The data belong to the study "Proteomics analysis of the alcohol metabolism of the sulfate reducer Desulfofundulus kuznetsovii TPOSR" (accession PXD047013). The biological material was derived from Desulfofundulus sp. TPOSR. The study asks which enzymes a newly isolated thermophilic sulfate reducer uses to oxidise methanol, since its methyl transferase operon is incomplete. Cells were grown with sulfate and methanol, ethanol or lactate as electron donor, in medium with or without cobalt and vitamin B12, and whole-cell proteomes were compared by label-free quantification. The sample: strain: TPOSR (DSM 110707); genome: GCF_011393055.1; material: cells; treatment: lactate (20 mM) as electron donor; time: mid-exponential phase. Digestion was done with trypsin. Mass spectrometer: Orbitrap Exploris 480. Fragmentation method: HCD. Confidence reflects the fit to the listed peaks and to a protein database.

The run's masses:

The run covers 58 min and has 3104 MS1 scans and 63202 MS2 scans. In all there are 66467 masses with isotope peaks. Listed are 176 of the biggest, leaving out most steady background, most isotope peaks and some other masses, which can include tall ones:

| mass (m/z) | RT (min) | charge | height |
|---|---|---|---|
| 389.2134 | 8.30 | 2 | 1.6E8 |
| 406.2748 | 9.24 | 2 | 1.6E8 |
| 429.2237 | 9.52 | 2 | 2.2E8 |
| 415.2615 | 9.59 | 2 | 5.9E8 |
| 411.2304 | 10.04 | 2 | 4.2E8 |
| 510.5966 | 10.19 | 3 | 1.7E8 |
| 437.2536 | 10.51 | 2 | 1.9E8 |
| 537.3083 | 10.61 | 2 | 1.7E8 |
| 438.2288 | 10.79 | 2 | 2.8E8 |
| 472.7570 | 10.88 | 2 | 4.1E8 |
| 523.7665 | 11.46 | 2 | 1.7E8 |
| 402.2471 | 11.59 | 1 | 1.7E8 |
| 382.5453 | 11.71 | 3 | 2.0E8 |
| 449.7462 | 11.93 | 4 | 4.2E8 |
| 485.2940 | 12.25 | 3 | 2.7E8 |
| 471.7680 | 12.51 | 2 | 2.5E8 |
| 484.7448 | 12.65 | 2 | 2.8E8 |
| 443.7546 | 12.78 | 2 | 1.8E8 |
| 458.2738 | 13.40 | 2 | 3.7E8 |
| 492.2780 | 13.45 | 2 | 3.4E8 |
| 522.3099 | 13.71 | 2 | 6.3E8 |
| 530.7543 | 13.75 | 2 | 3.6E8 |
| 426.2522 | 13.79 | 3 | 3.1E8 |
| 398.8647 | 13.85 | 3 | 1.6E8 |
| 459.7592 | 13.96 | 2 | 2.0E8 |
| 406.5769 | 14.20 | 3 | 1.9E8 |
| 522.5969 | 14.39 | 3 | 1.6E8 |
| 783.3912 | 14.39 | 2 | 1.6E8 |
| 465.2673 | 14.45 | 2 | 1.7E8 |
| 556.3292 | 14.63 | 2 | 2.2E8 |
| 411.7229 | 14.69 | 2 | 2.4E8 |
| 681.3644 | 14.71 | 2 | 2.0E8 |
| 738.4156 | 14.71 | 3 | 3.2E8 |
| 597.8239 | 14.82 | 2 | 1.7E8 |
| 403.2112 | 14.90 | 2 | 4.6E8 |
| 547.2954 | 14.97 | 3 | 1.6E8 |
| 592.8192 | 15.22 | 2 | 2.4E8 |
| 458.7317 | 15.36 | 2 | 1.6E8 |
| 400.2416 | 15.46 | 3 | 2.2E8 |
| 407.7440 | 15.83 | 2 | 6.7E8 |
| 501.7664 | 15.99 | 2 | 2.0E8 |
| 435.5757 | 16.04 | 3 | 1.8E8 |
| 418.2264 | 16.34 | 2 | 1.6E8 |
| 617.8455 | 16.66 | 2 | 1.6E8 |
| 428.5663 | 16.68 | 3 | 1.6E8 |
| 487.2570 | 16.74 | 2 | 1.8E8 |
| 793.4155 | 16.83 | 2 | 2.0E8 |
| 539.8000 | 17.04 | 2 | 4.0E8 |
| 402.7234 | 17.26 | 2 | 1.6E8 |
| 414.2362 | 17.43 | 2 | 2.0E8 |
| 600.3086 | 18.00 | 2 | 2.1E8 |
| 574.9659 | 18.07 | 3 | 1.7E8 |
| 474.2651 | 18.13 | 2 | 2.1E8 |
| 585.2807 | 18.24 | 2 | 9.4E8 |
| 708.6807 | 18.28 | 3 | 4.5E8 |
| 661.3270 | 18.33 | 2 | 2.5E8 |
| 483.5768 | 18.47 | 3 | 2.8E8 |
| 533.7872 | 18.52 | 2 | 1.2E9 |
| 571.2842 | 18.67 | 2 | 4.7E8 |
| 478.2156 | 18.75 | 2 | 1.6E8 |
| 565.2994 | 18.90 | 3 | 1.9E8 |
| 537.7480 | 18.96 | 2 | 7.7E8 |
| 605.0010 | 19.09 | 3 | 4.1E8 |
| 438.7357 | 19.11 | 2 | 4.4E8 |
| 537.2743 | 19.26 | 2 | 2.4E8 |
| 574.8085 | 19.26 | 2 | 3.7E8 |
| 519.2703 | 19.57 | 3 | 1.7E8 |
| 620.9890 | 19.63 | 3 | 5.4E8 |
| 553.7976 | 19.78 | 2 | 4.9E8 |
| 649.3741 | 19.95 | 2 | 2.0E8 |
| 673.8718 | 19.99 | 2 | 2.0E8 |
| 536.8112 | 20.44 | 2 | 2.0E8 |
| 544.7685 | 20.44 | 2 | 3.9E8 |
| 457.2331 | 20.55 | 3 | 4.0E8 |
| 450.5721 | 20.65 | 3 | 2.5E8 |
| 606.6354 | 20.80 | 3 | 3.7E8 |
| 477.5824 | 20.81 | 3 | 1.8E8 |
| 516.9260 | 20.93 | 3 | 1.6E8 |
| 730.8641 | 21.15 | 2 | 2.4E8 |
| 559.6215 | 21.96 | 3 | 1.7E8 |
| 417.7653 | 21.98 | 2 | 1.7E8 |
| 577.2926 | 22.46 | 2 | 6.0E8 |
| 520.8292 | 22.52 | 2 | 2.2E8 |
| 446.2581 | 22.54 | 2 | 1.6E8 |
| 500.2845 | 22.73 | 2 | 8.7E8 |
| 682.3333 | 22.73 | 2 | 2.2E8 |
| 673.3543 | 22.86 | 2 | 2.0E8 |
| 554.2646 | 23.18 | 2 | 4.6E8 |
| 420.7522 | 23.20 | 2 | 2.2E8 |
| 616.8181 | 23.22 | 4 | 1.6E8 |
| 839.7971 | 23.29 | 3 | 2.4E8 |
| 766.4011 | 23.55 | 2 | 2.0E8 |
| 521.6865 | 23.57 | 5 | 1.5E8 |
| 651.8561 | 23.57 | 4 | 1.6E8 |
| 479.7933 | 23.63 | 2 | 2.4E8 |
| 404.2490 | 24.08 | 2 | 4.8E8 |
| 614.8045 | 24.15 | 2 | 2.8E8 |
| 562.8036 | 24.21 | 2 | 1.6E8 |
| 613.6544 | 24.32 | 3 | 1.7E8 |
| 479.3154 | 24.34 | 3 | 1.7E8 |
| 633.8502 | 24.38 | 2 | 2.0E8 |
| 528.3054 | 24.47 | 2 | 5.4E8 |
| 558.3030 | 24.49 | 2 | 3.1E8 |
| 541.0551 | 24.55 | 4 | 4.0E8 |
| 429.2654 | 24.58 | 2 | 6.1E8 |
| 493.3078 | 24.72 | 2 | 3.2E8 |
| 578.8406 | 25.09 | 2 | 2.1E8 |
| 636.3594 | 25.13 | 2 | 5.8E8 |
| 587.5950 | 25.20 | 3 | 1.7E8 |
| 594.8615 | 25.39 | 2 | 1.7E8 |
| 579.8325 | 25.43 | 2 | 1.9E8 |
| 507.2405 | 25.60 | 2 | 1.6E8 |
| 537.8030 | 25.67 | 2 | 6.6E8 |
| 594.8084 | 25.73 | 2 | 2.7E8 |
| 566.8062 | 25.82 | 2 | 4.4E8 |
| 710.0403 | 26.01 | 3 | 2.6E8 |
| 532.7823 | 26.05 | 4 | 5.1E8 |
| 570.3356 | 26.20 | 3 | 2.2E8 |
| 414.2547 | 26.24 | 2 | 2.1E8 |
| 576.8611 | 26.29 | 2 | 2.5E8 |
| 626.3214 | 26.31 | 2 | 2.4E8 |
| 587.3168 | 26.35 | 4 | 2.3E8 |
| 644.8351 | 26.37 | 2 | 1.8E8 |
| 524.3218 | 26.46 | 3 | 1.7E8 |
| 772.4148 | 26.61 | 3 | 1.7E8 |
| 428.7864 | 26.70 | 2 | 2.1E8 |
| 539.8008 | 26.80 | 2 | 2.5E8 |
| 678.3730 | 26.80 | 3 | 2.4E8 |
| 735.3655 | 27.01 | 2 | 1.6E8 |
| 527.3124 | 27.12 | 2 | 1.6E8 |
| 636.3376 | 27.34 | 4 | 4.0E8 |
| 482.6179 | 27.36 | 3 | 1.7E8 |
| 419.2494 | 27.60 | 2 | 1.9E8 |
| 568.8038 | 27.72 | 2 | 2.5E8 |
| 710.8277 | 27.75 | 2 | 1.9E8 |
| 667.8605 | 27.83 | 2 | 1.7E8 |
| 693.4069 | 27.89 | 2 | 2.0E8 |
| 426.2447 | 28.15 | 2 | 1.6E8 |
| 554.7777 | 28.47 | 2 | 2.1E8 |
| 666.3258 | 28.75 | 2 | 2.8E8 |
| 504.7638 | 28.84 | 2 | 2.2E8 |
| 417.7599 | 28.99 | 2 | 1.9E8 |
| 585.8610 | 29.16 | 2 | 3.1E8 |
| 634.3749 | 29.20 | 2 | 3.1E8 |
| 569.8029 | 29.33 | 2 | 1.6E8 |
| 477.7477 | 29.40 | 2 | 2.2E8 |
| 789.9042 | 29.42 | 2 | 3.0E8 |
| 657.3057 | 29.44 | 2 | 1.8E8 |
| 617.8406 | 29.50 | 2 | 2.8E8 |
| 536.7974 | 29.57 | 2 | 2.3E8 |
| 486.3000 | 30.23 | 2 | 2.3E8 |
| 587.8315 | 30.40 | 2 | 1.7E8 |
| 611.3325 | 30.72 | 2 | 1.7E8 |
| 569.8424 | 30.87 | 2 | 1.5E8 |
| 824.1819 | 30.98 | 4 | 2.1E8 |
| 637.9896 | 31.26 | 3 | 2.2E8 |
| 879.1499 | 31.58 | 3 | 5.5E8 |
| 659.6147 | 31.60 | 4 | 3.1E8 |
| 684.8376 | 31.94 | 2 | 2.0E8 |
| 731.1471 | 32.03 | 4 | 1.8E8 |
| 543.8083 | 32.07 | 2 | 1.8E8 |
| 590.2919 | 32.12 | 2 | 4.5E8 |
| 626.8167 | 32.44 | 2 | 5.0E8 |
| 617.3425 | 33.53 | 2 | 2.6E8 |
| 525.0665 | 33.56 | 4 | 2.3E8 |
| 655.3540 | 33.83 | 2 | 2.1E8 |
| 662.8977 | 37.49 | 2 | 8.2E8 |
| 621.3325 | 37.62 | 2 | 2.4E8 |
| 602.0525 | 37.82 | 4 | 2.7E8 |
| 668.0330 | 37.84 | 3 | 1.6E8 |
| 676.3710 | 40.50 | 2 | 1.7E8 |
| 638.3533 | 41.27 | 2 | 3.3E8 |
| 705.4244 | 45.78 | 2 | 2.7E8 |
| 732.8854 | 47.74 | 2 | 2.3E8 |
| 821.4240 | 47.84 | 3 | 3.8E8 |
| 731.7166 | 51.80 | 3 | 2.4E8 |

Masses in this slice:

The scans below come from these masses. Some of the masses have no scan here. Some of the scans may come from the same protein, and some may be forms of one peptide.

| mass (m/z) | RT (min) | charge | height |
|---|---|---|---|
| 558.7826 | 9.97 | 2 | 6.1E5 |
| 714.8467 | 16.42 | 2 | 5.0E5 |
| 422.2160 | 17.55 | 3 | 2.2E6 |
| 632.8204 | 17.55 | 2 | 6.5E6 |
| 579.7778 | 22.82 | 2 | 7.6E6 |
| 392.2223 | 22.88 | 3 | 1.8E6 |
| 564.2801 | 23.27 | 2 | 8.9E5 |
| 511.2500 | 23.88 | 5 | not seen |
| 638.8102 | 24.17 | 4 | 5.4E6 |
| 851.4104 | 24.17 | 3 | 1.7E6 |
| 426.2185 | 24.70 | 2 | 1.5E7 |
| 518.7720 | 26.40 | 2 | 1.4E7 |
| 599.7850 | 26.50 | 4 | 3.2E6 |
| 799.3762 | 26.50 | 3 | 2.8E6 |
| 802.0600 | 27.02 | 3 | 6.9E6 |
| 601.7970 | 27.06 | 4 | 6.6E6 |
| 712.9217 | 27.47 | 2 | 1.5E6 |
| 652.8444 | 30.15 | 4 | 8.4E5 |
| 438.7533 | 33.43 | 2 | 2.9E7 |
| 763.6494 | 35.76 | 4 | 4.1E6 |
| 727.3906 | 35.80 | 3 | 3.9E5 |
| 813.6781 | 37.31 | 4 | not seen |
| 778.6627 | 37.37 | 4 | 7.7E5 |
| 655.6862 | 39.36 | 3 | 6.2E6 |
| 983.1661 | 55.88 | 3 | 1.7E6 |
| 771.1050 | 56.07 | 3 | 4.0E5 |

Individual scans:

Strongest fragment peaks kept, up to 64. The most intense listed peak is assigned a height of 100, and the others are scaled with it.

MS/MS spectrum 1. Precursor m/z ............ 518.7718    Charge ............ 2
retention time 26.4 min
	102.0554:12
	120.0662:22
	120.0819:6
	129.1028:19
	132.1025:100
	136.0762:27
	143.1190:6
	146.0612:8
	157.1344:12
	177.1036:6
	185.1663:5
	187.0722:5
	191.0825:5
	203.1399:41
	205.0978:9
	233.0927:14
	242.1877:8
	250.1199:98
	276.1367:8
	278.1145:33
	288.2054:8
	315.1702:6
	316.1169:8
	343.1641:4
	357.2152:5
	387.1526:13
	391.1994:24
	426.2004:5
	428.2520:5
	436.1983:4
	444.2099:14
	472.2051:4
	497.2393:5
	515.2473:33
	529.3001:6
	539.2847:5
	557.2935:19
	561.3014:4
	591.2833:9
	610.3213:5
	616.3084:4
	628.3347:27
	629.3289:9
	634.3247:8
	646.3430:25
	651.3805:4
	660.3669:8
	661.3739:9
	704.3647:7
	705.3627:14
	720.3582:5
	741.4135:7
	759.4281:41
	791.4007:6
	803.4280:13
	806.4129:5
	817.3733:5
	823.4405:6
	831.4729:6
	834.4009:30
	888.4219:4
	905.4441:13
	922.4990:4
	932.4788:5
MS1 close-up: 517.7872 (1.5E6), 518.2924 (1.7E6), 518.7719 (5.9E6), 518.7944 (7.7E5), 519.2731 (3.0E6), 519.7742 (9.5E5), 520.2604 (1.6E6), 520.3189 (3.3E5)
Identified fragments: 132.1025: y1; 203.1399: y2; 646.3430: y6; 759.4281: y7; 922.4990: y8; 278.1145: b2; 391.1994: b3; 634.3247: b5; 705.3627: b6; 834.4009: b7; 905.4441: b8; 628.3347: y6-H2O; 741.4135: y7-H2O; 616.3084: b5-H2O; 817.3733: b7-NH3; 888.4219: b8-NH3; 250.1199: a2; 806.4129: a7; 187.0722: int(DA); 242.1877: int(LK); 315.1702: int(KDA); 316.1169: int(DAE); 357.2152: int(LKD); 387.1526: int(DAEA); 428.2520: int(LKDA); 444.2099: int(KDAE); 102.0554: Imm-E; 136.0762: Imm-Y
Plausible peptides:
- NYLKDAEAI (99%)
From: UPF0297 protein SAMN02745219_02281 (SAMN02745219_02281, A0A1M6ICZ7, Desulfofundulus thermosubterraneus)

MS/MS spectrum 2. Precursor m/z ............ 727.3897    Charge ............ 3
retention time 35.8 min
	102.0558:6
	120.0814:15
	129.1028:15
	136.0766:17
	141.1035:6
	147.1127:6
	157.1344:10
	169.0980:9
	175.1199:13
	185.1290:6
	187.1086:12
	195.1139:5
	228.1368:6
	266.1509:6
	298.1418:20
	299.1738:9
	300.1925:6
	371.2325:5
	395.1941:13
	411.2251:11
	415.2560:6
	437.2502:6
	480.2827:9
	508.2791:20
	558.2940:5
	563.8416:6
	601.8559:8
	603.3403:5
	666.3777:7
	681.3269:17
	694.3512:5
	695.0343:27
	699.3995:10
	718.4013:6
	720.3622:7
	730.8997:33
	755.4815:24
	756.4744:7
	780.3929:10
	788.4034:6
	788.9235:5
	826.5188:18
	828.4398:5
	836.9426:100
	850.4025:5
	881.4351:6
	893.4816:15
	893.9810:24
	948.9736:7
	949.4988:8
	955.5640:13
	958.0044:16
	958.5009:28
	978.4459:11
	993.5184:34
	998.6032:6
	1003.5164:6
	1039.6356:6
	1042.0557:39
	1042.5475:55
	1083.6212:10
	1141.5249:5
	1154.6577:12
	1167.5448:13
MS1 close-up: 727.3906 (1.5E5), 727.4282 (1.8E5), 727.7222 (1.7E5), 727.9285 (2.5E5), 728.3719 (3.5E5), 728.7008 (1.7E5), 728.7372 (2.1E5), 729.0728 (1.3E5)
Identified fragments: 175.1199: y1; 603.3403: y5; 415.2560: y7++; 1039.6356: y9; 601.8559: y10++; 666.3777: y11++; 730.8997: y12++; 836.9426: y14++; 893.4816: y15++; 958.0044: y16++; 993.5184: y17++; 1042.0557: y18++; 695.0343: y18+++; 195.1139: b2; 266.1509: b3; 395.1941: b4; 508.2791: b5; 720.3622: b7; 978.4459: b9; 1003.5164: b18++; 699.3995: y6-NH3; 949.4988: y16-NH3++; 480.2827: a5; 141.1035: int(PA-CO); 169.0980: int(PA); 228.1368: int(LN); 298.1418: int(PAE); 411.2251: int(PAEL); 102.0558: Imm-E; 136.0766: Imm-Y; 893.9810: y15++ 13C; 958.5009: y16++ 13C
Plausible peptides:
- PPAELPDEEYPLILNTGRR (99%)
From: Formate dehydrogenase (NADP) alpha subunit (SAMN02745219_03250, A0A1M6LVE9, Desulfofundulus thermosubterraneus)

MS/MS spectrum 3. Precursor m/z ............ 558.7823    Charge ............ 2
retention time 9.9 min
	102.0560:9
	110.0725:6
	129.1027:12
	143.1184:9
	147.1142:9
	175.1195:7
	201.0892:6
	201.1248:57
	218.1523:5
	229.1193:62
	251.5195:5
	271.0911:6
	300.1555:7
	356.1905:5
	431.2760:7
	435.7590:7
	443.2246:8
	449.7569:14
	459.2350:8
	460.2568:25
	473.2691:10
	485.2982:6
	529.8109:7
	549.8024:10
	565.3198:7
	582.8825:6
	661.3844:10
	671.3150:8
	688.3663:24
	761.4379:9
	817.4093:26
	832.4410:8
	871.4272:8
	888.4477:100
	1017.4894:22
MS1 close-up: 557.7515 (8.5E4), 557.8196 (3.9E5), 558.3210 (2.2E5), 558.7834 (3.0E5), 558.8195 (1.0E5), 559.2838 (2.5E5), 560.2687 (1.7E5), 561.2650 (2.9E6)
Identified fragments: 147.1142: y1; 218.1523: y2; 460.2568: y4; 688.3663: y6; 817.4093: y7; 888.4477: y8; 1017.4894: y9; 229.1193: b2; 300.1555: b3; 129.1027: y1-H2O; 443.2246: y4-NH3; 871.4272: y8-NH3; 201.1248: a2; 201.0892: int(EA); 102.0560: Imm-E
Plausible peptides:
- VEAEEVNQAK (99%)
From: UPF0297 protein SAMN02745219_02281 (SAMN02745219_02281, A0A1M6ICZ7, Desulfofundulus thermosubterraneus)

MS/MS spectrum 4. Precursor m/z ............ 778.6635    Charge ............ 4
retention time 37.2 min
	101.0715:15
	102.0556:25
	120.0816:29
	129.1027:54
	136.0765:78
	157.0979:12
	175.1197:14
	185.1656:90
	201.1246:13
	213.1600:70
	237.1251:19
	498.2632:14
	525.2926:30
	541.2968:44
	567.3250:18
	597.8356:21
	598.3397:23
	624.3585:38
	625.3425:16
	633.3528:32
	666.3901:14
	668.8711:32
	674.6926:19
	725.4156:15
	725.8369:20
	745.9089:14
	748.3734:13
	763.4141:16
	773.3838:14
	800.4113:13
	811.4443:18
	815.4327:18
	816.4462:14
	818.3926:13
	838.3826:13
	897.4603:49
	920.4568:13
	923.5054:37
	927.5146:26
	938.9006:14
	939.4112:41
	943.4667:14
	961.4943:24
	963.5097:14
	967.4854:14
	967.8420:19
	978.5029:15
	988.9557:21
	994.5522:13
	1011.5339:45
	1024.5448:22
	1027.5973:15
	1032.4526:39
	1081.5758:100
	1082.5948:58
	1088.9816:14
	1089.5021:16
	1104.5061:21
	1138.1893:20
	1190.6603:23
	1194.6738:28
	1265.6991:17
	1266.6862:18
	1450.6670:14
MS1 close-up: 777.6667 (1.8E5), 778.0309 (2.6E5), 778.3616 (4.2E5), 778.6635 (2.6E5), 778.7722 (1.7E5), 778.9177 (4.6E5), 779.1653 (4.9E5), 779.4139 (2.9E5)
Identified fragments: 175.1197: y1; 525.2926: y5; 624.3585: y6; 923.5054: y9; 1024.5448: y10; 1081.5758: y11; 541.2968: y11++; 1194.6738: y12; 597.8356: y12++; 1265.6991: y13; 633.3528: y13++; 668.8711: y14++; 725.4156: y15++; 811.4443: y17++; 897.4603: y19++; 961.4943: y20++; 213.1600: b2; 1027.5973: b9; 1190.6603: b10; 185.1656: a2; 567.3250: int(PDRVV); 101.0715: Imm-Q; 102.0556: Imm-E; 120.0816: Imm-F; 136.0765: Imm-Y; 598.3397: y12++ 13C
Plausible peptides:
- VLPDRVVFTYQGDGDLAAIGTGEIVHAAAR (99%)
From: 2-oxoglutarate ferredoxin oxidoreductase subunit beta (SAMN02745219_02231, A0A1M6I7J2, Desulfofundulus thermosubterraneus)

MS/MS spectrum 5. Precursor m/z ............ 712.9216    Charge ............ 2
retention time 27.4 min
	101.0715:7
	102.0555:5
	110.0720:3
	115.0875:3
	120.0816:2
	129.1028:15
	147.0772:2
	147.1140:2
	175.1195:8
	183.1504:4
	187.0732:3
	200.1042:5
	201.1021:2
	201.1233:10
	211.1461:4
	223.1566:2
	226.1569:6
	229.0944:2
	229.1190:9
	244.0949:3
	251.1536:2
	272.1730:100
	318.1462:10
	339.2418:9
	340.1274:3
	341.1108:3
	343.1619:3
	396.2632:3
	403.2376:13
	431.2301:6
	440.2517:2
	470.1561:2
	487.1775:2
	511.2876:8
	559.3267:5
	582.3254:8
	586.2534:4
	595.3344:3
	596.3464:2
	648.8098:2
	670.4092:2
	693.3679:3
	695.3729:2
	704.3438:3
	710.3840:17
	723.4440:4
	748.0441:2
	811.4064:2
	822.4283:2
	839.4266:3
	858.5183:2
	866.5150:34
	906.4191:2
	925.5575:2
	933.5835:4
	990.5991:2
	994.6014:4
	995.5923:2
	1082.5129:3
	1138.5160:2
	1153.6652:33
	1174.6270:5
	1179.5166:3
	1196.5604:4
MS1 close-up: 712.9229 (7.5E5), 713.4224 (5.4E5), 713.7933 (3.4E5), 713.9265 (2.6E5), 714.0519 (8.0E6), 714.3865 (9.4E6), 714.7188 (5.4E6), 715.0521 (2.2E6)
Identified fragments: 175.1195: y1; 272.1730: y2; 866.5150: y8; 994.6014: y9; 318.1462: b3; 431.2301: b4; 559.3267: b5; 925.5575: b9; 1153.6652: b11; 596.3464: y5-NH3; 403.2376: a4; 183.1504: int(PL-CO); 201.1233: int(ID-CO); 211.1461: int(PL); 226.1569: int(KP); 229.1190: int(ID); 339.2418: int(PLK); 396.2632: int(GPLK)
Plausible peptides:
- YGPLKPVGLIDPR (99%)
From: Methylenetetrahydrofolate--tRNA-(uracil-5-)-methyltransferase TrmFO (trmFO, A0A1M6EXW7, Desulfofundulus thermosubterraneus)

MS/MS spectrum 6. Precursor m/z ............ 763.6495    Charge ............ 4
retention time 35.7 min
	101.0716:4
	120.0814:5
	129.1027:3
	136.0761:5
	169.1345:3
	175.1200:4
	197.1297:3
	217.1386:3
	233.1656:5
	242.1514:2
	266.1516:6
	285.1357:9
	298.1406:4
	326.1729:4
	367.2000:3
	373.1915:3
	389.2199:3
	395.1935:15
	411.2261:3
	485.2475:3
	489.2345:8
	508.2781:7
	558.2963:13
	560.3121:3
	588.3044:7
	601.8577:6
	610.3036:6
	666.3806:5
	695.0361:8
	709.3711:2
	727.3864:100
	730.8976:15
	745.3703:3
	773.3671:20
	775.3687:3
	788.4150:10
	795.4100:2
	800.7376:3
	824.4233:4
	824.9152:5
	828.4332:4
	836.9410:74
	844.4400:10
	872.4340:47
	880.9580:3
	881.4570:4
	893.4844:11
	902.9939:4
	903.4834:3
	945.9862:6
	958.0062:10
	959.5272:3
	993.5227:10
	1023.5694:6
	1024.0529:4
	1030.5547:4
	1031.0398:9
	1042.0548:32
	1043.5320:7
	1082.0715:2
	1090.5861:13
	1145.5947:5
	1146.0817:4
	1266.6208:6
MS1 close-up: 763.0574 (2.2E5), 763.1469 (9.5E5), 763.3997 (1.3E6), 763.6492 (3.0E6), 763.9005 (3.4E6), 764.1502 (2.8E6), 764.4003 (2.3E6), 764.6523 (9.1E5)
Relative to scan 2, the neutral mass is about 871.42 Da heavier. Shared peaks include scan 2's y11++, y12++, y14++, y15++, y16++, y17++, y18++ and y18+++. Shifted by that mass: scan 2's b4 to 1266.6208 (b11 here).
Identified fragments: 175.1200: y1; 601.8577: y10++; 666.3806: y11++; 730.8976: y12++; 788.4150: y13++; 836.9410: y14++; 558.2963: y14+++; 893.4844: y15++; 958.0062: y16++; 993.5227: y17++; 1042.0548: y18++; 695.0361: y18+++; 1090.5861: y19++; 727.3864: y19+++; 285.1357: b2; 610.3036: b5; 773.3671: b6; 872.4340: b7; 485.2475: b8++; 1266.6208: b11; 828.4332: y14-NH3++; 1082.0715: y19-NH3++; 745.3703: a6; 844.4400: a7; 169.1345: int(PV-CO); 197.1297: int(PV); 266.1516: int(PPA); 298.1406: int(PAE); 326.1729: int(PVE); 395.1935: int(PPAE); 411.2261: int(PAEL); 489.2345: int(PVEY); 508.2781: int(PPAEL); 588.3044: int(PVEYV); 120.0814: Imm-F; 136.0761: Imm-Y
Plausible peptides:
- FHPVEYVPPAELPDEEYPLILNTGRR (99%)
From: Formate dehydrogenase (NADP) alpha subunit (SAMN02745219_03250, A0A1M6LVE9, Desulfofundulus thermosubterraneus)

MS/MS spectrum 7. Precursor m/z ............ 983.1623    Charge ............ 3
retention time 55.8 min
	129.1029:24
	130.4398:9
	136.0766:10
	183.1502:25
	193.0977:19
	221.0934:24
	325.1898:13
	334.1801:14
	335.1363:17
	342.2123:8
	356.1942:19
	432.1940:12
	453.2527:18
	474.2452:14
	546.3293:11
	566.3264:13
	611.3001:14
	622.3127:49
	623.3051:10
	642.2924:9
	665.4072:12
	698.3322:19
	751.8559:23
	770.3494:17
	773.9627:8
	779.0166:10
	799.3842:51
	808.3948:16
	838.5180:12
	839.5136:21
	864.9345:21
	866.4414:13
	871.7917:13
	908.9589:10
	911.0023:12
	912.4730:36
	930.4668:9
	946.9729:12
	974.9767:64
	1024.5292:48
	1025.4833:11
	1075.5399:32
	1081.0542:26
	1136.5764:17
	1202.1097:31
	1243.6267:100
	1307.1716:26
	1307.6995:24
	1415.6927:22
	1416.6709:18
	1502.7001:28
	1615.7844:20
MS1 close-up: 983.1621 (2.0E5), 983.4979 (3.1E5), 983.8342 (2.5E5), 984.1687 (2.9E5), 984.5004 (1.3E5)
Identified fragments: 474.2452: y4; 611.3001: y5; 698.3322: y6; 799.3842: y7; 912.4730: y8; 1075.5399: y9; 1243.6267: y11; 622.3127: y11++; 1415.6927: y13; 1502.7001: y14; 751.8559: y14++; 1615.7844: y15; 808.3948: y15++; 864.9345: y16++; 974.9767: y18++; 1024.5292: y19++; 1081.0542: y20++; 1202.1097: y22++; 1307.1716: y24++; 871.7917: y24+++; 221.0934: b2; 335.1363: b3; 432.1940: b4; 1136.5764: y21-NH3++; 642.2924: b6-NH3; 770.3494: b7-NH3; 193.0977: a2; 325.1898: int(NPI); 334.1801: int(GYL); 356.1942: int(INQ); 136.0766: Imm-Y
Plausible peptides:
- GYNPINQLVGYLLSGDPAYITSHNNAR (99%)
From: UPF0297 protein SAMN02745219_02281 (SAMN02745219_02281, A0A1M6ICZ7, Desulfofundulus thermosubterraneus)

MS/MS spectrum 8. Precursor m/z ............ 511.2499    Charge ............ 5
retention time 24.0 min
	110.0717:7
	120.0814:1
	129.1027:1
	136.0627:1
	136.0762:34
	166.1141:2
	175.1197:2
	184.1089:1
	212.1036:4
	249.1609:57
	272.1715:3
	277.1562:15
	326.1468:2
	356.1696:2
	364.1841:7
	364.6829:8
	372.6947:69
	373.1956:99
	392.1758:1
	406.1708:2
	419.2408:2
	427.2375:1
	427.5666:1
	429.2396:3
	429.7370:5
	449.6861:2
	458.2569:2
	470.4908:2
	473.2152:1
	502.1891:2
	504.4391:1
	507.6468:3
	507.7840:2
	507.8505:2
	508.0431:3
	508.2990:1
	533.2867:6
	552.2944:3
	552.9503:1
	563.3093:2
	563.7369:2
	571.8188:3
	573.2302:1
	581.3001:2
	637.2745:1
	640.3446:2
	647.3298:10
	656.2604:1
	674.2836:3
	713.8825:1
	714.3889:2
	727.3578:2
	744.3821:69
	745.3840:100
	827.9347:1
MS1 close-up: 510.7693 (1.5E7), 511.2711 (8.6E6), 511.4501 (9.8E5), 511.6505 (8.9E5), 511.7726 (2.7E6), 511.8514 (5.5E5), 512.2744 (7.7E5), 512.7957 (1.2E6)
Identified fragments: 175.1197: y1; 166.1141: y2++; 458.2569: y8++; 507.7840: y9++; 571.8188: y10++; 640.3446: y11++; 427.2375: y11+++; 713.8825: y12++; 827.9347: y14++; 552.2944: y14+++; 581.3001: y15+++; 502.1891: b4; 573.2302: b5; 674.2836: b6; 406.1708: b7++; 449.6861: b8++; 563.7369: b10++; 637.2745: b11++; 563.3093: y10-NH3++; 656.2604: b6-H2O; 507.6468: precursor-H2O^5; 507.8505: precursor-NH3^5; 110.0717: Imm-H; 120.0814: Imm-F; 714.3889: y12++ 13C
Plausible peptides:
- RDDDATHSPMFHQVEGLAVDRR (90%)
From: Phenylalanine--tRNA ligase alpha subunit (pheS, A0A1M6F6U9, Desulfofundulus thermosubterraneus)

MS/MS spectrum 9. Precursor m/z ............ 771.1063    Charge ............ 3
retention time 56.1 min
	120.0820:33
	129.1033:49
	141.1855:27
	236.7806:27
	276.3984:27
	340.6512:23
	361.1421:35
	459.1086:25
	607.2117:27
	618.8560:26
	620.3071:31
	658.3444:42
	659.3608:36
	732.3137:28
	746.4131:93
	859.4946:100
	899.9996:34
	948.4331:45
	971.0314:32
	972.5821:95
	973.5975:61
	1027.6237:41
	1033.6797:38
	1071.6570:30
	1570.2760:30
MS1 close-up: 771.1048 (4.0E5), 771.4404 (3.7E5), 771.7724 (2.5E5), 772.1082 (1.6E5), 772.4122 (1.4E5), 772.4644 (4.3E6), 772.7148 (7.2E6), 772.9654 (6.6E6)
Identified fragments: 659.3608: y6; 746.4131: y7; 859.4946: y8; 972.5821: y9; 1071.6570: y10; 361.1421: b4; 658.3444: b7; 129.1033: y1-H2O
Plausible peptides:
- SGTDIALLNGLANVIISEGLVNK (90%)
From: Formate dehydrogenase (NADP) alpha subunit (SAMN02745219_03250, A0A1M6LVE9, Desulfofundulus thermosubterraneus)

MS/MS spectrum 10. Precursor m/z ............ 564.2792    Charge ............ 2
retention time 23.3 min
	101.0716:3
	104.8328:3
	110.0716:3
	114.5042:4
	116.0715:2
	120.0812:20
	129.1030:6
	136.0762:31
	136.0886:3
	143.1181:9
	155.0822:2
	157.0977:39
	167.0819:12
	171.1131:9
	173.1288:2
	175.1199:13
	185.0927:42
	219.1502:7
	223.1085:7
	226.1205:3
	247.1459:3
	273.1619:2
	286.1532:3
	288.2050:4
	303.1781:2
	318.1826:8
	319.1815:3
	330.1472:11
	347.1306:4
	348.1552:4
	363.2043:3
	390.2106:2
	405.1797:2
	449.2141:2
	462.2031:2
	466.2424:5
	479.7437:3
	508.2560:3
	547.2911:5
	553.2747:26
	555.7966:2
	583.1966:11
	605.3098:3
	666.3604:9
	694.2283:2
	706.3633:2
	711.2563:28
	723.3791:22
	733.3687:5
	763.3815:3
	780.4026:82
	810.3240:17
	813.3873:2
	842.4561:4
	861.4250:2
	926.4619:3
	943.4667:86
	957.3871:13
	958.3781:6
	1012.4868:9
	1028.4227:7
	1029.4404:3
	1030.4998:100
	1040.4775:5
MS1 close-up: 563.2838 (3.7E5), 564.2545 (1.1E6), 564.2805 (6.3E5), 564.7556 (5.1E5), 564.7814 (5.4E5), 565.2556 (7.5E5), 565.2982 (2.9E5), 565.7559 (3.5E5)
Identified fragments: 175.1199: y1; 303.1781: y2; 466.2424: y3; 553.2747: y4; 666.3604: y5; 723.3791: y6; 780.4026: y7; 943.4667: y8; 1030.4998: y9; 185.0927: b2; 348.1552: b3; 405.1797: b4; 462.2031: b5; 286.1532: y2-NH3; 449.2141: y3-NH3; 763.3815: y7-NH3; 1012.4868: y9-H2O; 167.0819: b2-H2O; 330.1472: b3-H2O; 157.0977: a2; 143.1181: int(GI-CO); 171.1131: int(GI); 101.0716: Imm-Q; 136.0762: Imm-Y
Plausible peptides:
- PSYGGISYQR (99%)
From: Formate dehydrogenase (NADP) alpha subunit (SAMN02745219_03250, A0A1M6LVE9, Desulfofundulus thermosubterraneus)

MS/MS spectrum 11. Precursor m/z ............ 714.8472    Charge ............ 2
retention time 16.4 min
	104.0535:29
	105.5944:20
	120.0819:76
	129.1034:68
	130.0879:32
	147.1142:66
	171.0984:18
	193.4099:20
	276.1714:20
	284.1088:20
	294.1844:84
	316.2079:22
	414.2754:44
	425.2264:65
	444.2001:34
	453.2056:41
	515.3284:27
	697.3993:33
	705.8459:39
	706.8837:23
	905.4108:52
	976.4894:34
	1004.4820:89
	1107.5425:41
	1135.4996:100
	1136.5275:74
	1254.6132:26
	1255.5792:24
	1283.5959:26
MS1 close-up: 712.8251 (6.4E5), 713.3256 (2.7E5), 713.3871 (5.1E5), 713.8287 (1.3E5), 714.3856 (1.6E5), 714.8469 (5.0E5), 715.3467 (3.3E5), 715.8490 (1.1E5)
Identified fragments: 147.1142: y1; 294.1844: y2; 425.2264: y3; 905.4108: b8; 453.2056: b8++; 1004.4820: b9; 129.1034: y1-H2O; 130.0879: y1-NH3; 276.1714: y2-H2O; 444.2001: b8-H2O++; 705.8459: precursor-H2O++; 104.0535: Imm-M; 120.0819: Imm-F
Plausible peptides:
- SRETSENTVMFK (90%)
From: UPF0297 protein SAMN02745219_02281 (SAMN02745219_02281, A0A1M6ICZ7, Desulfofundulus thermosubterraneus)

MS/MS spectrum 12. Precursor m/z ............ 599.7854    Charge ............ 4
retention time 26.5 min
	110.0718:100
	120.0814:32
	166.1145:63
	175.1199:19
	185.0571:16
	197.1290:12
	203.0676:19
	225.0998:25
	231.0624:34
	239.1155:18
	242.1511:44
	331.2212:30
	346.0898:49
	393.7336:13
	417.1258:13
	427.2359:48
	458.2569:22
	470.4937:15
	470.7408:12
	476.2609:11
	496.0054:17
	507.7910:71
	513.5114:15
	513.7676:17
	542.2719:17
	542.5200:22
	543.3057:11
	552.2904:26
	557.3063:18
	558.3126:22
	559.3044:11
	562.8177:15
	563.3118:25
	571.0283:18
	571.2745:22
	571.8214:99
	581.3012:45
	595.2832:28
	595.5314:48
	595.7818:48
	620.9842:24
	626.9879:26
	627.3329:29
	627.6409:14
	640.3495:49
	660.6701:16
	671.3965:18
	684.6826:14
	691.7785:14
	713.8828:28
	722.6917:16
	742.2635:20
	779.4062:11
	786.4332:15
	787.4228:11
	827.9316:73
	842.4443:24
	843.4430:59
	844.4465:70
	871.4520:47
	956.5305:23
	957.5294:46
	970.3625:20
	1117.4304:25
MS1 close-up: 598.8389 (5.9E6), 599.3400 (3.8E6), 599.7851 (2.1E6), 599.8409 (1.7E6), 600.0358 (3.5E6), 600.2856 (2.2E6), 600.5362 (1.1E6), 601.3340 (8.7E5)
Compared with scan 8, the neutral mass is about 156.10 Da lighter. Shared peaks include scan 8's y9++, y10++, y11++, y11+++, y12++, y14++, y14+++ and y15+++. Moved by the same mass: that scan's b4 to 346.0898 (b3 here), b5 to 417.1258 (b4 here).
Identified fragments: 175.1199: y1; 331.2212: y2; 166.1145: y2++; 393.7336: y7++; 458.2569: y8++; 507.7910: y9++; 571.8214: y10++; 640.3495: y11++; 427.2359: y11+++; 713.8828: y12++; 476.2609: y12+++; 779.4062: y13++; 827.9316: y14++; 552.2904: y14+++; 871.4520: y15++; 581.3012: y15+++; 626.9879: y16+++; 660.6701: y17+++; 513.5114: y18++++; 722.6917: y19+++; 542.2719: y19++++; 571.0283: y20++++; 231.0624: b2; 346.0898: b3; 417.1258: b4; 742.2635: b7; 970.3625: b9; 1117.4304: b10; 691.7785: b12++; 562.8177: y10-H2O++; 563.3118: y10-NH3++; 203.0676: a2; 595.2832: precursor-H2O++++; 595.5314: precursor-NH3++++; 225.0998: int(HS); 239.1155: int(TH); 242.1511: int(GLA); 110.0718: Imm-H; 120.0814: Imm-F; 542.5200: y19++++ 13C; 571.2745: y20++++ 13C; 595.7818: precursor-NH3++++ 13C
Plausible peptides:
- DDDATHSPMFHQVEGLAVDRR (99%)
From: Phenylalanine--tRNA ligase alpha subunit (pheS, A0A1M6F6U9, Desulfofundulus thermosubterraneus)

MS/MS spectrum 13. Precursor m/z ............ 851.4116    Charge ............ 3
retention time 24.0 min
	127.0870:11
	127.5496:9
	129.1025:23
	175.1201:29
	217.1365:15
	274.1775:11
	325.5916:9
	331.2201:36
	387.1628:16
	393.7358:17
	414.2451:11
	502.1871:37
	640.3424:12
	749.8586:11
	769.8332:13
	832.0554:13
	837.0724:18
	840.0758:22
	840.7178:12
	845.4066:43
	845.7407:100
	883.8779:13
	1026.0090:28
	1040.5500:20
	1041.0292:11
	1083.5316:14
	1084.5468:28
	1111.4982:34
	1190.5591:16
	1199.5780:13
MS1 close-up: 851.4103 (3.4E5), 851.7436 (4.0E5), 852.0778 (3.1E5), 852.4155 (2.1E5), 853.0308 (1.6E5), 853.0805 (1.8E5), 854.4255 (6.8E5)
The same neutral mass as scan 8, in a different charge state and at about the same time. The peaks in common include scan 8's b4, y1 and y11++.
Identified fragments: 175.1201: y1; 331.2201: y2; 393.7358: y7++; 640.3424: y11++; 1026.0090: y18++; 1083.5316: y19++; 387.1628: b3; 502.1871: b4; 769.8332: b13++; 883.8779: b15++; 1111.4982: b20++; 845.4066: precursor-H2O+++; 845.7407: precursor-NH3+++
Plausible peptides:
- RDDDATHSPMFHQVEGLAVDRR (90%)
From: Phenylalanine--tRNA ligase alpha subunit (pheS, A0A1M6F6U9, Desulfofundulus thermosubterraneus)

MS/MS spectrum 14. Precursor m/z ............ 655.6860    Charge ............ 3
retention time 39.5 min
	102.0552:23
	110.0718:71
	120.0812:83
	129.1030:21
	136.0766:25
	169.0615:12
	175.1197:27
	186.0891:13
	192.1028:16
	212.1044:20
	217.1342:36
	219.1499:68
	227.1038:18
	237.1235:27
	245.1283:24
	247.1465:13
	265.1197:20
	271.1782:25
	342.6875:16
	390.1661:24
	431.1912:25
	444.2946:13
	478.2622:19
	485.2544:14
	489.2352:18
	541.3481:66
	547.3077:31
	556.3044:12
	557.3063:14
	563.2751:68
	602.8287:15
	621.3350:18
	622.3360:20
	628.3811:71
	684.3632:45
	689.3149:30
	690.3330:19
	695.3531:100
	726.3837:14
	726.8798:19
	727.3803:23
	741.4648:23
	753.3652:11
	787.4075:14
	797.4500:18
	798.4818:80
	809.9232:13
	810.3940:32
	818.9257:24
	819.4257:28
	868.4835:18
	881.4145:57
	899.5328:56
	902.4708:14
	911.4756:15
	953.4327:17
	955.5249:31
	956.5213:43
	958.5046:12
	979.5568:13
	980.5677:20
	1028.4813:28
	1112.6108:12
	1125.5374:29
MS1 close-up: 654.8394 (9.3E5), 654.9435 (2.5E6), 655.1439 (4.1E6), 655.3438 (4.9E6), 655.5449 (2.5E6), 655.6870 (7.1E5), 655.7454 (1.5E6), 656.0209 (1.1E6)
Identified fragments: 175.1197: y1; 444.2946: y4; 541.3481: y5; 271.1782: y5++; 628.3811: y6; 741.4648: y7; 798.4818: y8; 899.5328: y9; 265.1197: b2; 953.4327: b8; 237.1235: a2; 390.1661: int(PEY); 489.2352: int(PEYV); 689.3149: int(PEYVAE); 102.0552: Imm-E; 136.0766: Imm-Y
Plausible peptides:
- YTPEYVAEITGISPGVIR (99%)
From: Formate dehydrogenase (NADP) alpha subunit (SAMN02745219_03250, A0A1M6LVE9, Desulfofundulus thermosubterraneus)

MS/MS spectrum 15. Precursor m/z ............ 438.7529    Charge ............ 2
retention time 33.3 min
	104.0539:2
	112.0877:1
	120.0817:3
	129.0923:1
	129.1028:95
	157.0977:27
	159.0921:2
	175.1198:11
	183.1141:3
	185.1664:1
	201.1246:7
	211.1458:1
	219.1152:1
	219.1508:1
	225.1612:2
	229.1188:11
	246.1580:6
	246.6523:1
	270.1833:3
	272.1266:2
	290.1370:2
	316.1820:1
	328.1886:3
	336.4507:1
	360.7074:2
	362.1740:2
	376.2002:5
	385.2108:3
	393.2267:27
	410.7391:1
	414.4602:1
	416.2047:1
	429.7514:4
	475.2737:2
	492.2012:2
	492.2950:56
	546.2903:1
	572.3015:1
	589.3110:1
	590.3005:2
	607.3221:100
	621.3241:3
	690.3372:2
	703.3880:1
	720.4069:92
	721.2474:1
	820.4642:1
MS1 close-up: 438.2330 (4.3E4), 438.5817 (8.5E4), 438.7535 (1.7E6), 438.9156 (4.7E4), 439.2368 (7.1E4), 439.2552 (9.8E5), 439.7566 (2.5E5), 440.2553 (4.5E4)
Identified fragments: 175.1198: y1; 246.1580: y2; 393.2267: y3; 492.2950: y4; 246.6523: y4++; 607.3221: y5; 720.4069: y6; 360.7074: y6++; 157.0977: b2; 270.1833: b3; 385.2108: b4; 376.2002: y3-NH3; 475.2737: y4-NH3; 589.3110: y5-H2O; 590.3005: y5-NH3; 703.3880: y6-NH3; 129.1028: a2; 429.7514: precursor-H2O++; 201.1246: int(LD-CO); 219.1152: int(FA); 229.1188: int(LD); 328.1886: int(VLD); 362.1740: int(DVF); 112.0877: Imm-R-NH3; 120.0817: Imm-F
Plausible peptides:
- GVLDVFAR (99%)
From: Phenylalanine--tRNA ligase alpha subunit (pheS, A0A1M6F6U9, Desulfofundulus thermosubterraneus)

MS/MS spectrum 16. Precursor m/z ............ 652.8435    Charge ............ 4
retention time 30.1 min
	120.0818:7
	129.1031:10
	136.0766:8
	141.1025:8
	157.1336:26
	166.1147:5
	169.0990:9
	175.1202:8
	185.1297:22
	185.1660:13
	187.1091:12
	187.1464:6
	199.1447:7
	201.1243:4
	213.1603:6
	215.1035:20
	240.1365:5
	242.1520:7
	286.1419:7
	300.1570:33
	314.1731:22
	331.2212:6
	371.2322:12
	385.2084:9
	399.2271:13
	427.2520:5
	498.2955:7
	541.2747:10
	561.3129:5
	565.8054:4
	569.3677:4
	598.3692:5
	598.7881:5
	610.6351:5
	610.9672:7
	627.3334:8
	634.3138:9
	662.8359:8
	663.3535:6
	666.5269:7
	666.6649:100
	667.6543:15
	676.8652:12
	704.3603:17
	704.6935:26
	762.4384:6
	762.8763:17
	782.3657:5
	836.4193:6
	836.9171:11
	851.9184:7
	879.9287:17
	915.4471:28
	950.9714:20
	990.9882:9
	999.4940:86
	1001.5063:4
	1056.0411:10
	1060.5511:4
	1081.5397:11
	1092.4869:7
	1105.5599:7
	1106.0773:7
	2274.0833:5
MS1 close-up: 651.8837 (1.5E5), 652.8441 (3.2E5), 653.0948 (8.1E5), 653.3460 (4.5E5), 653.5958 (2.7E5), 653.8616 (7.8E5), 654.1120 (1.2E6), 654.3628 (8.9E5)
Identified fragments: 175.1202: y1; 331.2212: y2; 166.1147: y2++; 561.3129: y4; 1081.5397: y9; 541.2747: y9++; 598.7881: y10++; 662.8359: y11++; 762.8763: y13++; 836.4193: y14++; 879.9287: y15++; 915.4471: y16++; 610.6351: y16+++; 950.9714: y17++; 634.3138: y17+++; 999.4940: y18++; 666.6649: y18+++; 1056.0411: y19++; 704.3603: y19+++; 1105.5599: y20++; 185.1297: b2; 300.1570: b3; 399.2271: b4; 498.2955: b5; 990.9882: y18-NH3++; 157.1336: a2; 371.2322: a4; 141.1025: int(PA-CO); 169.0990: int(PA); 185.1660: int(VL-CO); 187.1091: int(DV-CO); 199.1447: int(VV); 213.1603: int(VL); 215.1035: int(DV); 240.1365: int(PAA); 286.1419: int(ADV); 314.1731: int(DVV); 385.2084: int(ADVV); 120.0818: Imm-F; 610.9672: y16+++ 13C; 704.6935: y19+++ 13C; 836.9171: y14++ 13C
Plausible peptides:
- LADVVLPAASFAEKDGTFTNTERR (99%)
From: Formate dehydrogenase (NADP) alpha subunit (SAMN02745219_03250, A0A1M6LVE9, Desulfofundulus thermosubterraneus)

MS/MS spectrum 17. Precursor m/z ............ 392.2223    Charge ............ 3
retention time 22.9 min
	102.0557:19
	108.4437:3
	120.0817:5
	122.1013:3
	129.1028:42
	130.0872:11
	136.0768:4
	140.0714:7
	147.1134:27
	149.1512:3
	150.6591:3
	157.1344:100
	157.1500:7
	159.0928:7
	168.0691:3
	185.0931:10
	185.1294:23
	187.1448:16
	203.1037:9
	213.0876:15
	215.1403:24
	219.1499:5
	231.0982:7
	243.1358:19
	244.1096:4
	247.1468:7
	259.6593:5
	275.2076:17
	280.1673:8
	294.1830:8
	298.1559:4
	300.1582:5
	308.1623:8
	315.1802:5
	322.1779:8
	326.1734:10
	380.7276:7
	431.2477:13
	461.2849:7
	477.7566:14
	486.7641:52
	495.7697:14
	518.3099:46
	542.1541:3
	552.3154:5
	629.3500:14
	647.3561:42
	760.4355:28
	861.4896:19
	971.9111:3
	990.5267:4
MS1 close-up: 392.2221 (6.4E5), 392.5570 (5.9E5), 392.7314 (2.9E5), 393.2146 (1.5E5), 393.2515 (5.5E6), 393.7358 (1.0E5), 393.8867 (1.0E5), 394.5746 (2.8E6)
Identified fragments: 147.1134: y1; 275.2076: y2; 461.2849: y3; 518.3099: y4; 259.6593: y4++; 647.3561: y5; 760.4355: y6; 380.7276: y6++; 861.4896: y7; 431.2477: y7++; 990.5267: y8; 495.7697: y8++; 552.3154: y9++; 185.1294: b2; 129.1028: y1-H2O; 130.0872: y1-NH3; 629.3500: y5-H2O; 315.1802: y5-H2O++; 486.7641: y8-H2O++; 157.1344: a2; 187.1448: int(TL-CO); 203.1037: int(ET-CO); 213.0876: int(ET-H2O); 215.1403: int(TL); 231.0982: int(ET); 243.1358: int(LE); 244.1096: int(GW); 300.1582: int(LEG); 102.0557: Imm-E; 159.0928: Imm-W
Plausible peptides:
- ALETLEGWKK (99%)
From: Methylenetetrahydrofolate--tRNA-(uracil-5-)-methyltransferase TrmFO (trmFO, A0A1M6EXW7, Desulfofundulus thermosubterraneus)

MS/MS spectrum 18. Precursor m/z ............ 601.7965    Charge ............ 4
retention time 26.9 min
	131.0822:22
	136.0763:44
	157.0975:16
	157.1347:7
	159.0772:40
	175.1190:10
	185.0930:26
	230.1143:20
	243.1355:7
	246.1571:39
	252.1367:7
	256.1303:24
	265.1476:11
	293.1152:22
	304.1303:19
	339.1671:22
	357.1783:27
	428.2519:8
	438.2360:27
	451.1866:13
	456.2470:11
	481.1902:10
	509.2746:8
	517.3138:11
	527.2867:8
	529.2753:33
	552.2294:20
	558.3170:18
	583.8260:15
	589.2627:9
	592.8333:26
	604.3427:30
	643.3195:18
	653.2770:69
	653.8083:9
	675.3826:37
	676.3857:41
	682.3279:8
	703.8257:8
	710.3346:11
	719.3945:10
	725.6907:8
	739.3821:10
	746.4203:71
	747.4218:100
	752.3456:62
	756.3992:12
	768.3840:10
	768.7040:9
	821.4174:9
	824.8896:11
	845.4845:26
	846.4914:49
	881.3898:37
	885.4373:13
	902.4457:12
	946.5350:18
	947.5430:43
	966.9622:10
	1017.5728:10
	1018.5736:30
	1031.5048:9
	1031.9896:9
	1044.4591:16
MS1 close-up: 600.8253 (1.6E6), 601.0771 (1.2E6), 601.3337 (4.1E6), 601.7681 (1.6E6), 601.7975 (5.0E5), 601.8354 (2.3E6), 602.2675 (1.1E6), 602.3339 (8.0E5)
Identified fragments: 175.1190: y1; 246.1571: y2; 529.2753: y5; 643.3195: y6; 756.3992: y7; 885.4373: y8; 739.3821: y13++; 902.4457: y15++; 966.9622: y16++; 725.6907: y18+++; 768.3840: y20+++; 159.0772: b2; 230.1143: b3; 703.8257: b12++; 824.8896: b14++; 131.0822: a2; 339.1671: int(EIN-H2O); 357.1783: int(EIN); 136.0763: Imm-Y
Plausible peptides:
- TGALEEYYGREHLEINPADAR (99%)
From: Formate dehydrogenase (NADP) alpha subunit (SAMN02745219_03250, A0A1M6LVE9, Desulfofundulus thermosubterraneus)

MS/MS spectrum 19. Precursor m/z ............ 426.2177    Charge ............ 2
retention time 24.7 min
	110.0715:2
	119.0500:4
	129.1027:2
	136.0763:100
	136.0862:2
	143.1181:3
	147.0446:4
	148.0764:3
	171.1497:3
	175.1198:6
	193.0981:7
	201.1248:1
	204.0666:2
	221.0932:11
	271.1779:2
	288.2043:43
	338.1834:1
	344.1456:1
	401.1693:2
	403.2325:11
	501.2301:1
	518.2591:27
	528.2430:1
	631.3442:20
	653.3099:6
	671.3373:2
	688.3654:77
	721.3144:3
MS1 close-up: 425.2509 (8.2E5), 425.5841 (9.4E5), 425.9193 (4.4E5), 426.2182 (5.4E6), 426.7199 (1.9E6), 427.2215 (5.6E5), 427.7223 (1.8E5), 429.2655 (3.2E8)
Identified fragments: 175.1198: y1; 288.2043: y2; 403.2325: y3; 518.2591: y4; 631.3442: y5; 688.3654: y6; 221.0932: b2; 271.1779: y2-NH3; 501.2301: y4-NH3; 671.3373: y6-NH3; 193.0981: a2; 344.1456: int(IDD); 401.1693: int(GIDD); 136.0763: Imm-Y
Plausible peptides:
- YGIDDLR (99%)
From: Phenylalanine--tRNA ligase alpha subunit (pheS, A0A1M6F6U9, Desulfofundulus thermosubterraneus)

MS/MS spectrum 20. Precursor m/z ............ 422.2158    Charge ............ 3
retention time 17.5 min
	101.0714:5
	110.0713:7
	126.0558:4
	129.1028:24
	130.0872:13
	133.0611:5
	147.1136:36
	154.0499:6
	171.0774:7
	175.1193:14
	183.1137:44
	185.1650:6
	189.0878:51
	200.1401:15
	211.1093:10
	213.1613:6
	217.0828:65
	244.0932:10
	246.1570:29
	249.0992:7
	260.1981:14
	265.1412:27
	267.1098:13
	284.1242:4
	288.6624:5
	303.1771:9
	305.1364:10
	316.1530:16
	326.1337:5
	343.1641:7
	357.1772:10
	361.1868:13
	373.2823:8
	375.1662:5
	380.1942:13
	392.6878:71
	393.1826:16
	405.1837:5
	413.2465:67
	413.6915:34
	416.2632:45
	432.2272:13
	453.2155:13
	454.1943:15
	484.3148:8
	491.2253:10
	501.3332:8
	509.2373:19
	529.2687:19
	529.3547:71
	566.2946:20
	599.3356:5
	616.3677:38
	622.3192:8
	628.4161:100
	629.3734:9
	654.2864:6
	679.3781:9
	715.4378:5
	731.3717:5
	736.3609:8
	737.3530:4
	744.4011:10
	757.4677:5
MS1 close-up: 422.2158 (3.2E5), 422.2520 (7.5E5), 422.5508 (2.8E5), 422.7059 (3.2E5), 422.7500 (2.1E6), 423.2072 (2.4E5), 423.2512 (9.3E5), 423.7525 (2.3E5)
Against scan 18, this peptide measures about 1139.53 Da lighter. Shared peaks include that scan's y1, y2 and y5.
Identified fragments: 175.1193: y1; 246.1570: y2; 361.1868: y3; 529.2687: y5; 265.1412: y5++; 267.1098: b2; 380.1942: b3; 509.2373: b4; 622.3192: b5; 736.3609: b6; 249.0992: b2-H2O; 491.2253: b4-H2O; 110.0713: Imm-H
Plausible peptides:
- EHLEINPADAR (99%)
From: Formate dehydrogenase (NADP) alpha subunit (SAMN02745219_03250, A0A1M6LVE9, Desulfofundulus thermosubterraneus)

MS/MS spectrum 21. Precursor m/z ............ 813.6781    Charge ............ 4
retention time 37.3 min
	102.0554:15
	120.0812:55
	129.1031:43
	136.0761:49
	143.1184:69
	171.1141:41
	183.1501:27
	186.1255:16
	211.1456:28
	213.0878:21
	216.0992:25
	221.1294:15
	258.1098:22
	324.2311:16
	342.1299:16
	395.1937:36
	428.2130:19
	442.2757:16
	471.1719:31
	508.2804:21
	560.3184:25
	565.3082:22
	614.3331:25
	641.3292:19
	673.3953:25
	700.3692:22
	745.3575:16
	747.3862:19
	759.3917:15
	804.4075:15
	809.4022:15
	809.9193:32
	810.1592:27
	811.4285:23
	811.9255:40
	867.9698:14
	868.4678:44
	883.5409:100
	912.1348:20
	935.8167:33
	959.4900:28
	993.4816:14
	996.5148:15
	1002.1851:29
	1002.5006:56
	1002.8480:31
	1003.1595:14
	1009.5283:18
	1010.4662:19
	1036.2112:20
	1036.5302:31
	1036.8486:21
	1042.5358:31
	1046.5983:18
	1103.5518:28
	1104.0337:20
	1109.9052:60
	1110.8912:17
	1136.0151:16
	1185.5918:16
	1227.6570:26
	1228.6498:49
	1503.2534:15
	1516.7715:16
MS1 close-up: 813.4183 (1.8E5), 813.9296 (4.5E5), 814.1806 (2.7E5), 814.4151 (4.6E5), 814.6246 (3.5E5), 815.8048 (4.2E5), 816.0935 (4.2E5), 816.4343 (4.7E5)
Identified fragments: 560.3184: y5; 673.3953: y6; 883.5409: y8; 442.2757: y8++; 1046.5983: y9; 1516.7715: y13; 171.1141: b2; 1227.6570: b11; 614.3331: b11++; 811.4285: b15++; 867.9698: b16++; 143.1184: a2; 324.2311: int(PLI); 342.1299: int(PDE); 395.1937: int(PPAE); 471.1719: int(PDEE); 508.2804: int(PPAEL); 102.0554: Imm-E; 120.0812: Imm-F; 136.0761: Imm-Y; 811.9255: b15++ 13C; 868.4678: b16++ 13C; 1228.6498: b11 13C
Plausible peptides:
- GLGKFHPVEYVPPAELPDEEYPLILNTGR selected as M+1 (90%)
From: Formate dehydrogenase (NADP) alpha subunit (SAMN02745219_03250, A0A1M6LVE9, Desulfofundulus thermosubterraneus)

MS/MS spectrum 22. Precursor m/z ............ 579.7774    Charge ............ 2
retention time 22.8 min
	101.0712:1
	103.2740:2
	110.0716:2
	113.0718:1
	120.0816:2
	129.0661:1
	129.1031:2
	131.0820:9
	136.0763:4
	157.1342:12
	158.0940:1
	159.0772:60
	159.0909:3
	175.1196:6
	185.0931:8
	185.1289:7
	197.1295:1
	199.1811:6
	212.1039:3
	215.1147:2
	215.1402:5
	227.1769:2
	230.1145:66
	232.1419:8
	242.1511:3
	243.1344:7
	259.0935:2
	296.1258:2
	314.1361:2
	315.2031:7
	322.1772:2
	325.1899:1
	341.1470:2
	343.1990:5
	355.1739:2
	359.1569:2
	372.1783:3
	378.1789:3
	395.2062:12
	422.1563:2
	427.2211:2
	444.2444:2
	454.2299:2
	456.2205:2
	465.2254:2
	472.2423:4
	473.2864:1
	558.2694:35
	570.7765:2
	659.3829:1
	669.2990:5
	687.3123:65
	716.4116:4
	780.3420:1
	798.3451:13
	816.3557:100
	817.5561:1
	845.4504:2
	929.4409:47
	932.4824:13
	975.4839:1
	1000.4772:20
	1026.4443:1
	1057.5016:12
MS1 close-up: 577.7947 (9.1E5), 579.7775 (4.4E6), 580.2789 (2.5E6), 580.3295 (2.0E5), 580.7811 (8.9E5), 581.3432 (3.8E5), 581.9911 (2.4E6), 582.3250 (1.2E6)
Relative to scan 18, the neutral mass is about 1245.62 Da lighter. Recurring here: scan 18's b2, b3 and y1.
Identified fragments: 175.1196: y1; 232.1419: y2; 395.2062: y3; 558.2694: y4; 687.3123: y5; 816.3557: y6; 929.4409: y7; 465.2254: y7++; 1000.4772: y8; 1057.5016: y9; 159.0772: b2; 230.1145: b3; 343.1990: b4; 472.2423: b5; 158.0940: y1-NH3; 215.1147: y2-NH3; 378.1789: y3-NH3; 669.2990: y5-H2O; 798.3451: y6-H2O; 456.2205: y7-H2O++; 212.1039: b3-H2O; 325.1899: b4-H2O; 454.2299: b5-H2O; 131.0820: a2; 315.2031: a4; 444.2444: a5; 570.7765: precursor-H2O++; 101.0712: int(GA-CO); 129.0661: int(GA); 157.1342: int(AL-CO); 185.1289: int(AL); 215.1402: int(LE-CO); 242.1511: int(GAL); 243.1344: int(LE); 259.0935: int(EE); 372.1783: int(LEE); 422.1563: int(EEY); 136.0763: Imm-Y
Plausible peptides:
- TGALEEYYGR (99%)
From: Formate dehydrogenase (NADP) alpha subunit (SAMN02745219_03250, A0A1M6LVE9, Desulfofundulus thermosubterraneus)
Apparently also in the isolation window: LISEGSVGAGLR (2+, m/z 579.83): 227.1769: b2; 473.2864: y5; 659.3829: y7; 716.4116: y8; 845.4504: y9; 932.4824: y10

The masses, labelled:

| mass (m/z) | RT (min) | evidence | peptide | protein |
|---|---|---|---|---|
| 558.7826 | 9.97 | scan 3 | VEAEEVNQAK | UPF0297 protein SAMN02745219_02281 (A0A1M6ICZ7) |
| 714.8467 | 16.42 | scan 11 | SRETSENTVMFK | UPF0297 protein SAMN02745219_02281 (A0A1M6ICZ7) |
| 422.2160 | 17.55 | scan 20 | EHLEINPADAR | Formate dehydrogenase (NADP) alpha subunit (A0A1M6LVE9) |
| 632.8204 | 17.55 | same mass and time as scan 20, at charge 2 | EHLEINPADAR | Formate dehydrogenase (NADP) alpha subunit (A0A1M6LVE9) |
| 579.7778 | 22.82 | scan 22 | TGALEEYYGR | Formate dehydrogenase (NADP) alpha subunit (A0A1M6LVE9) |
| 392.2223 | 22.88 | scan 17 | ALETLEGWKK | trmFO |
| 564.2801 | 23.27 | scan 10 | PSYGGISYQR | Formate dehydrogenase (NADP) alpha subunit (A0A1M6LVE9) |
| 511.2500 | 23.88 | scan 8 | RDDDATHSPMFHQVEGLAVDRR | pheS |
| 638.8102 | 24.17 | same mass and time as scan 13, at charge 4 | RDDDATHSPMFHQVEGLAVDRR | pheS |
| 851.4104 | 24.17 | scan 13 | RDDDATHSPMFHQVEGLAVDRR | pheS |
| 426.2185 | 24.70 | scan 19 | YGIDDLR | pheS |
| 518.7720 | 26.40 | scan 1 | NYLKDAEAI | UPF0297 protein SAMN02745219_02281 (A0A1M6ICZ7) |
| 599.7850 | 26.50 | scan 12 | DDDATHSPMFHQVEGLAVDRR | pheS |
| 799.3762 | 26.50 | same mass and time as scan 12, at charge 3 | DDDATHSPMFHQVEGLAVDRR | pheS |
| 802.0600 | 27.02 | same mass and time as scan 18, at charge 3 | TGALEEYYGREHLEINPADAR | Formate dehydrogenase (NADP) alpha subunit (A0A1M6LVE9) |
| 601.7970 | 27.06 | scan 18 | TGALEEYYGREHLEINPADAR | Formate dehydrogenase (NADP) alpha subunit (A0A1M6LVE9) |
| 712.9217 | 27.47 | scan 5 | YGPLKPVGLIDPR | trmFO |
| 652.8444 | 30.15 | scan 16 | LADVVLPAASFAEKDGTFTNTERR | Formate dehydrogenase (NADP) alpha subunit (A0A1M6LVE9) |
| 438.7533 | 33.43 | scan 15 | GVLDVFAR | pheS |
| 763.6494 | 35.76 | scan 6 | FHPVEYVPPAELPDEEYPLILNTGRR | Formate dehydrogenase (NADP) alpha subunit (A0A1M6LVE9) |
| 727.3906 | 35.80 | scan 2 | PPAELPDEEYPLILNTGRR | Formate dehydrogenase (NADP) alpha subunit (A0A1M6LVE9) |
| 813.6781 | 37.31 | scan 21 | GLGKFHPVEYVPPAELPDEEYPLILNTGR selected as M+1 | Formate dehydrogenase (NADP) alpha subunit (A0A1M6LVE9) |
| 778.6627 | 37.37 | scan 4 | VLPDRVVFTYQGDGDLAAIGTGEIVHAAAR | 2-oxoglutarate ferredoxin oxidoreductase subunit beta (A0A1M6I7J2) |
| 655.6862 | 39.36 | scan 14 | YTPEYVAEITGISPGVIR | Formate dehydrogenase (NADP) alpha subunit (A0A1M6LVE9) |
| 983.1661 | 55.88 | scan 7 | GYNPINQLVGYLLSGDPAYITSHNNAR | UPF0297 protein SAMN02745219_02281 (A0A1M6ICZ7) |
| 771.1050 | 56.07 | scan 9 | SGTDIALLNGLANVIISEGLVNK | Formate dehydrogenase (NADP) alpha subunit (A0A1M6LVE9) |

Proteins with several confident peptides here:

- Scans 1, 3, 7 and 11: 4 peptides of UPF0297 protein SAMN02745219_02281 (SAMN02745219_02281, A0A1M6ICZ7, Desulfofundulus thermosubterraneus). These scans cover residues 2-23, 37-63 and 81-89 of its 89 residues.
- Scans 2, 6, 9, 10, 14, 16, 18, 20, 21 and 22: 10 peptides of Formate dehydrogenase (NADP) alpha subunit (SAMN02745219_03250, A0A1M6LVE9, Desulfofundulus thermosubterraneus). These scans cover residues 64-86, 106-123, 282-305, 354-363, 392-421 and 434-454 of its 527 residues.
- Scans 5 and 17: 2 peptides of Methylenetetrahydrofolate--tRNA-(uracil-5-)-methyltransferase TrmFO (trmFO, A0A1M6EXW7, Desulfofundulus thermosubterraneus). These scans cover residues 242-254 and 424-433 of its 447 residues.
- Scans 8, 12, 13, 15 and 19: 4 peptides of Phenylalanine--tRNA ligase alpha subunit (pheS, A0A1M6F6U9, Desulfofundulus thermosubterraneus). These scans cover residues 199-220, 228-235 and 321-327 of its 340 residues.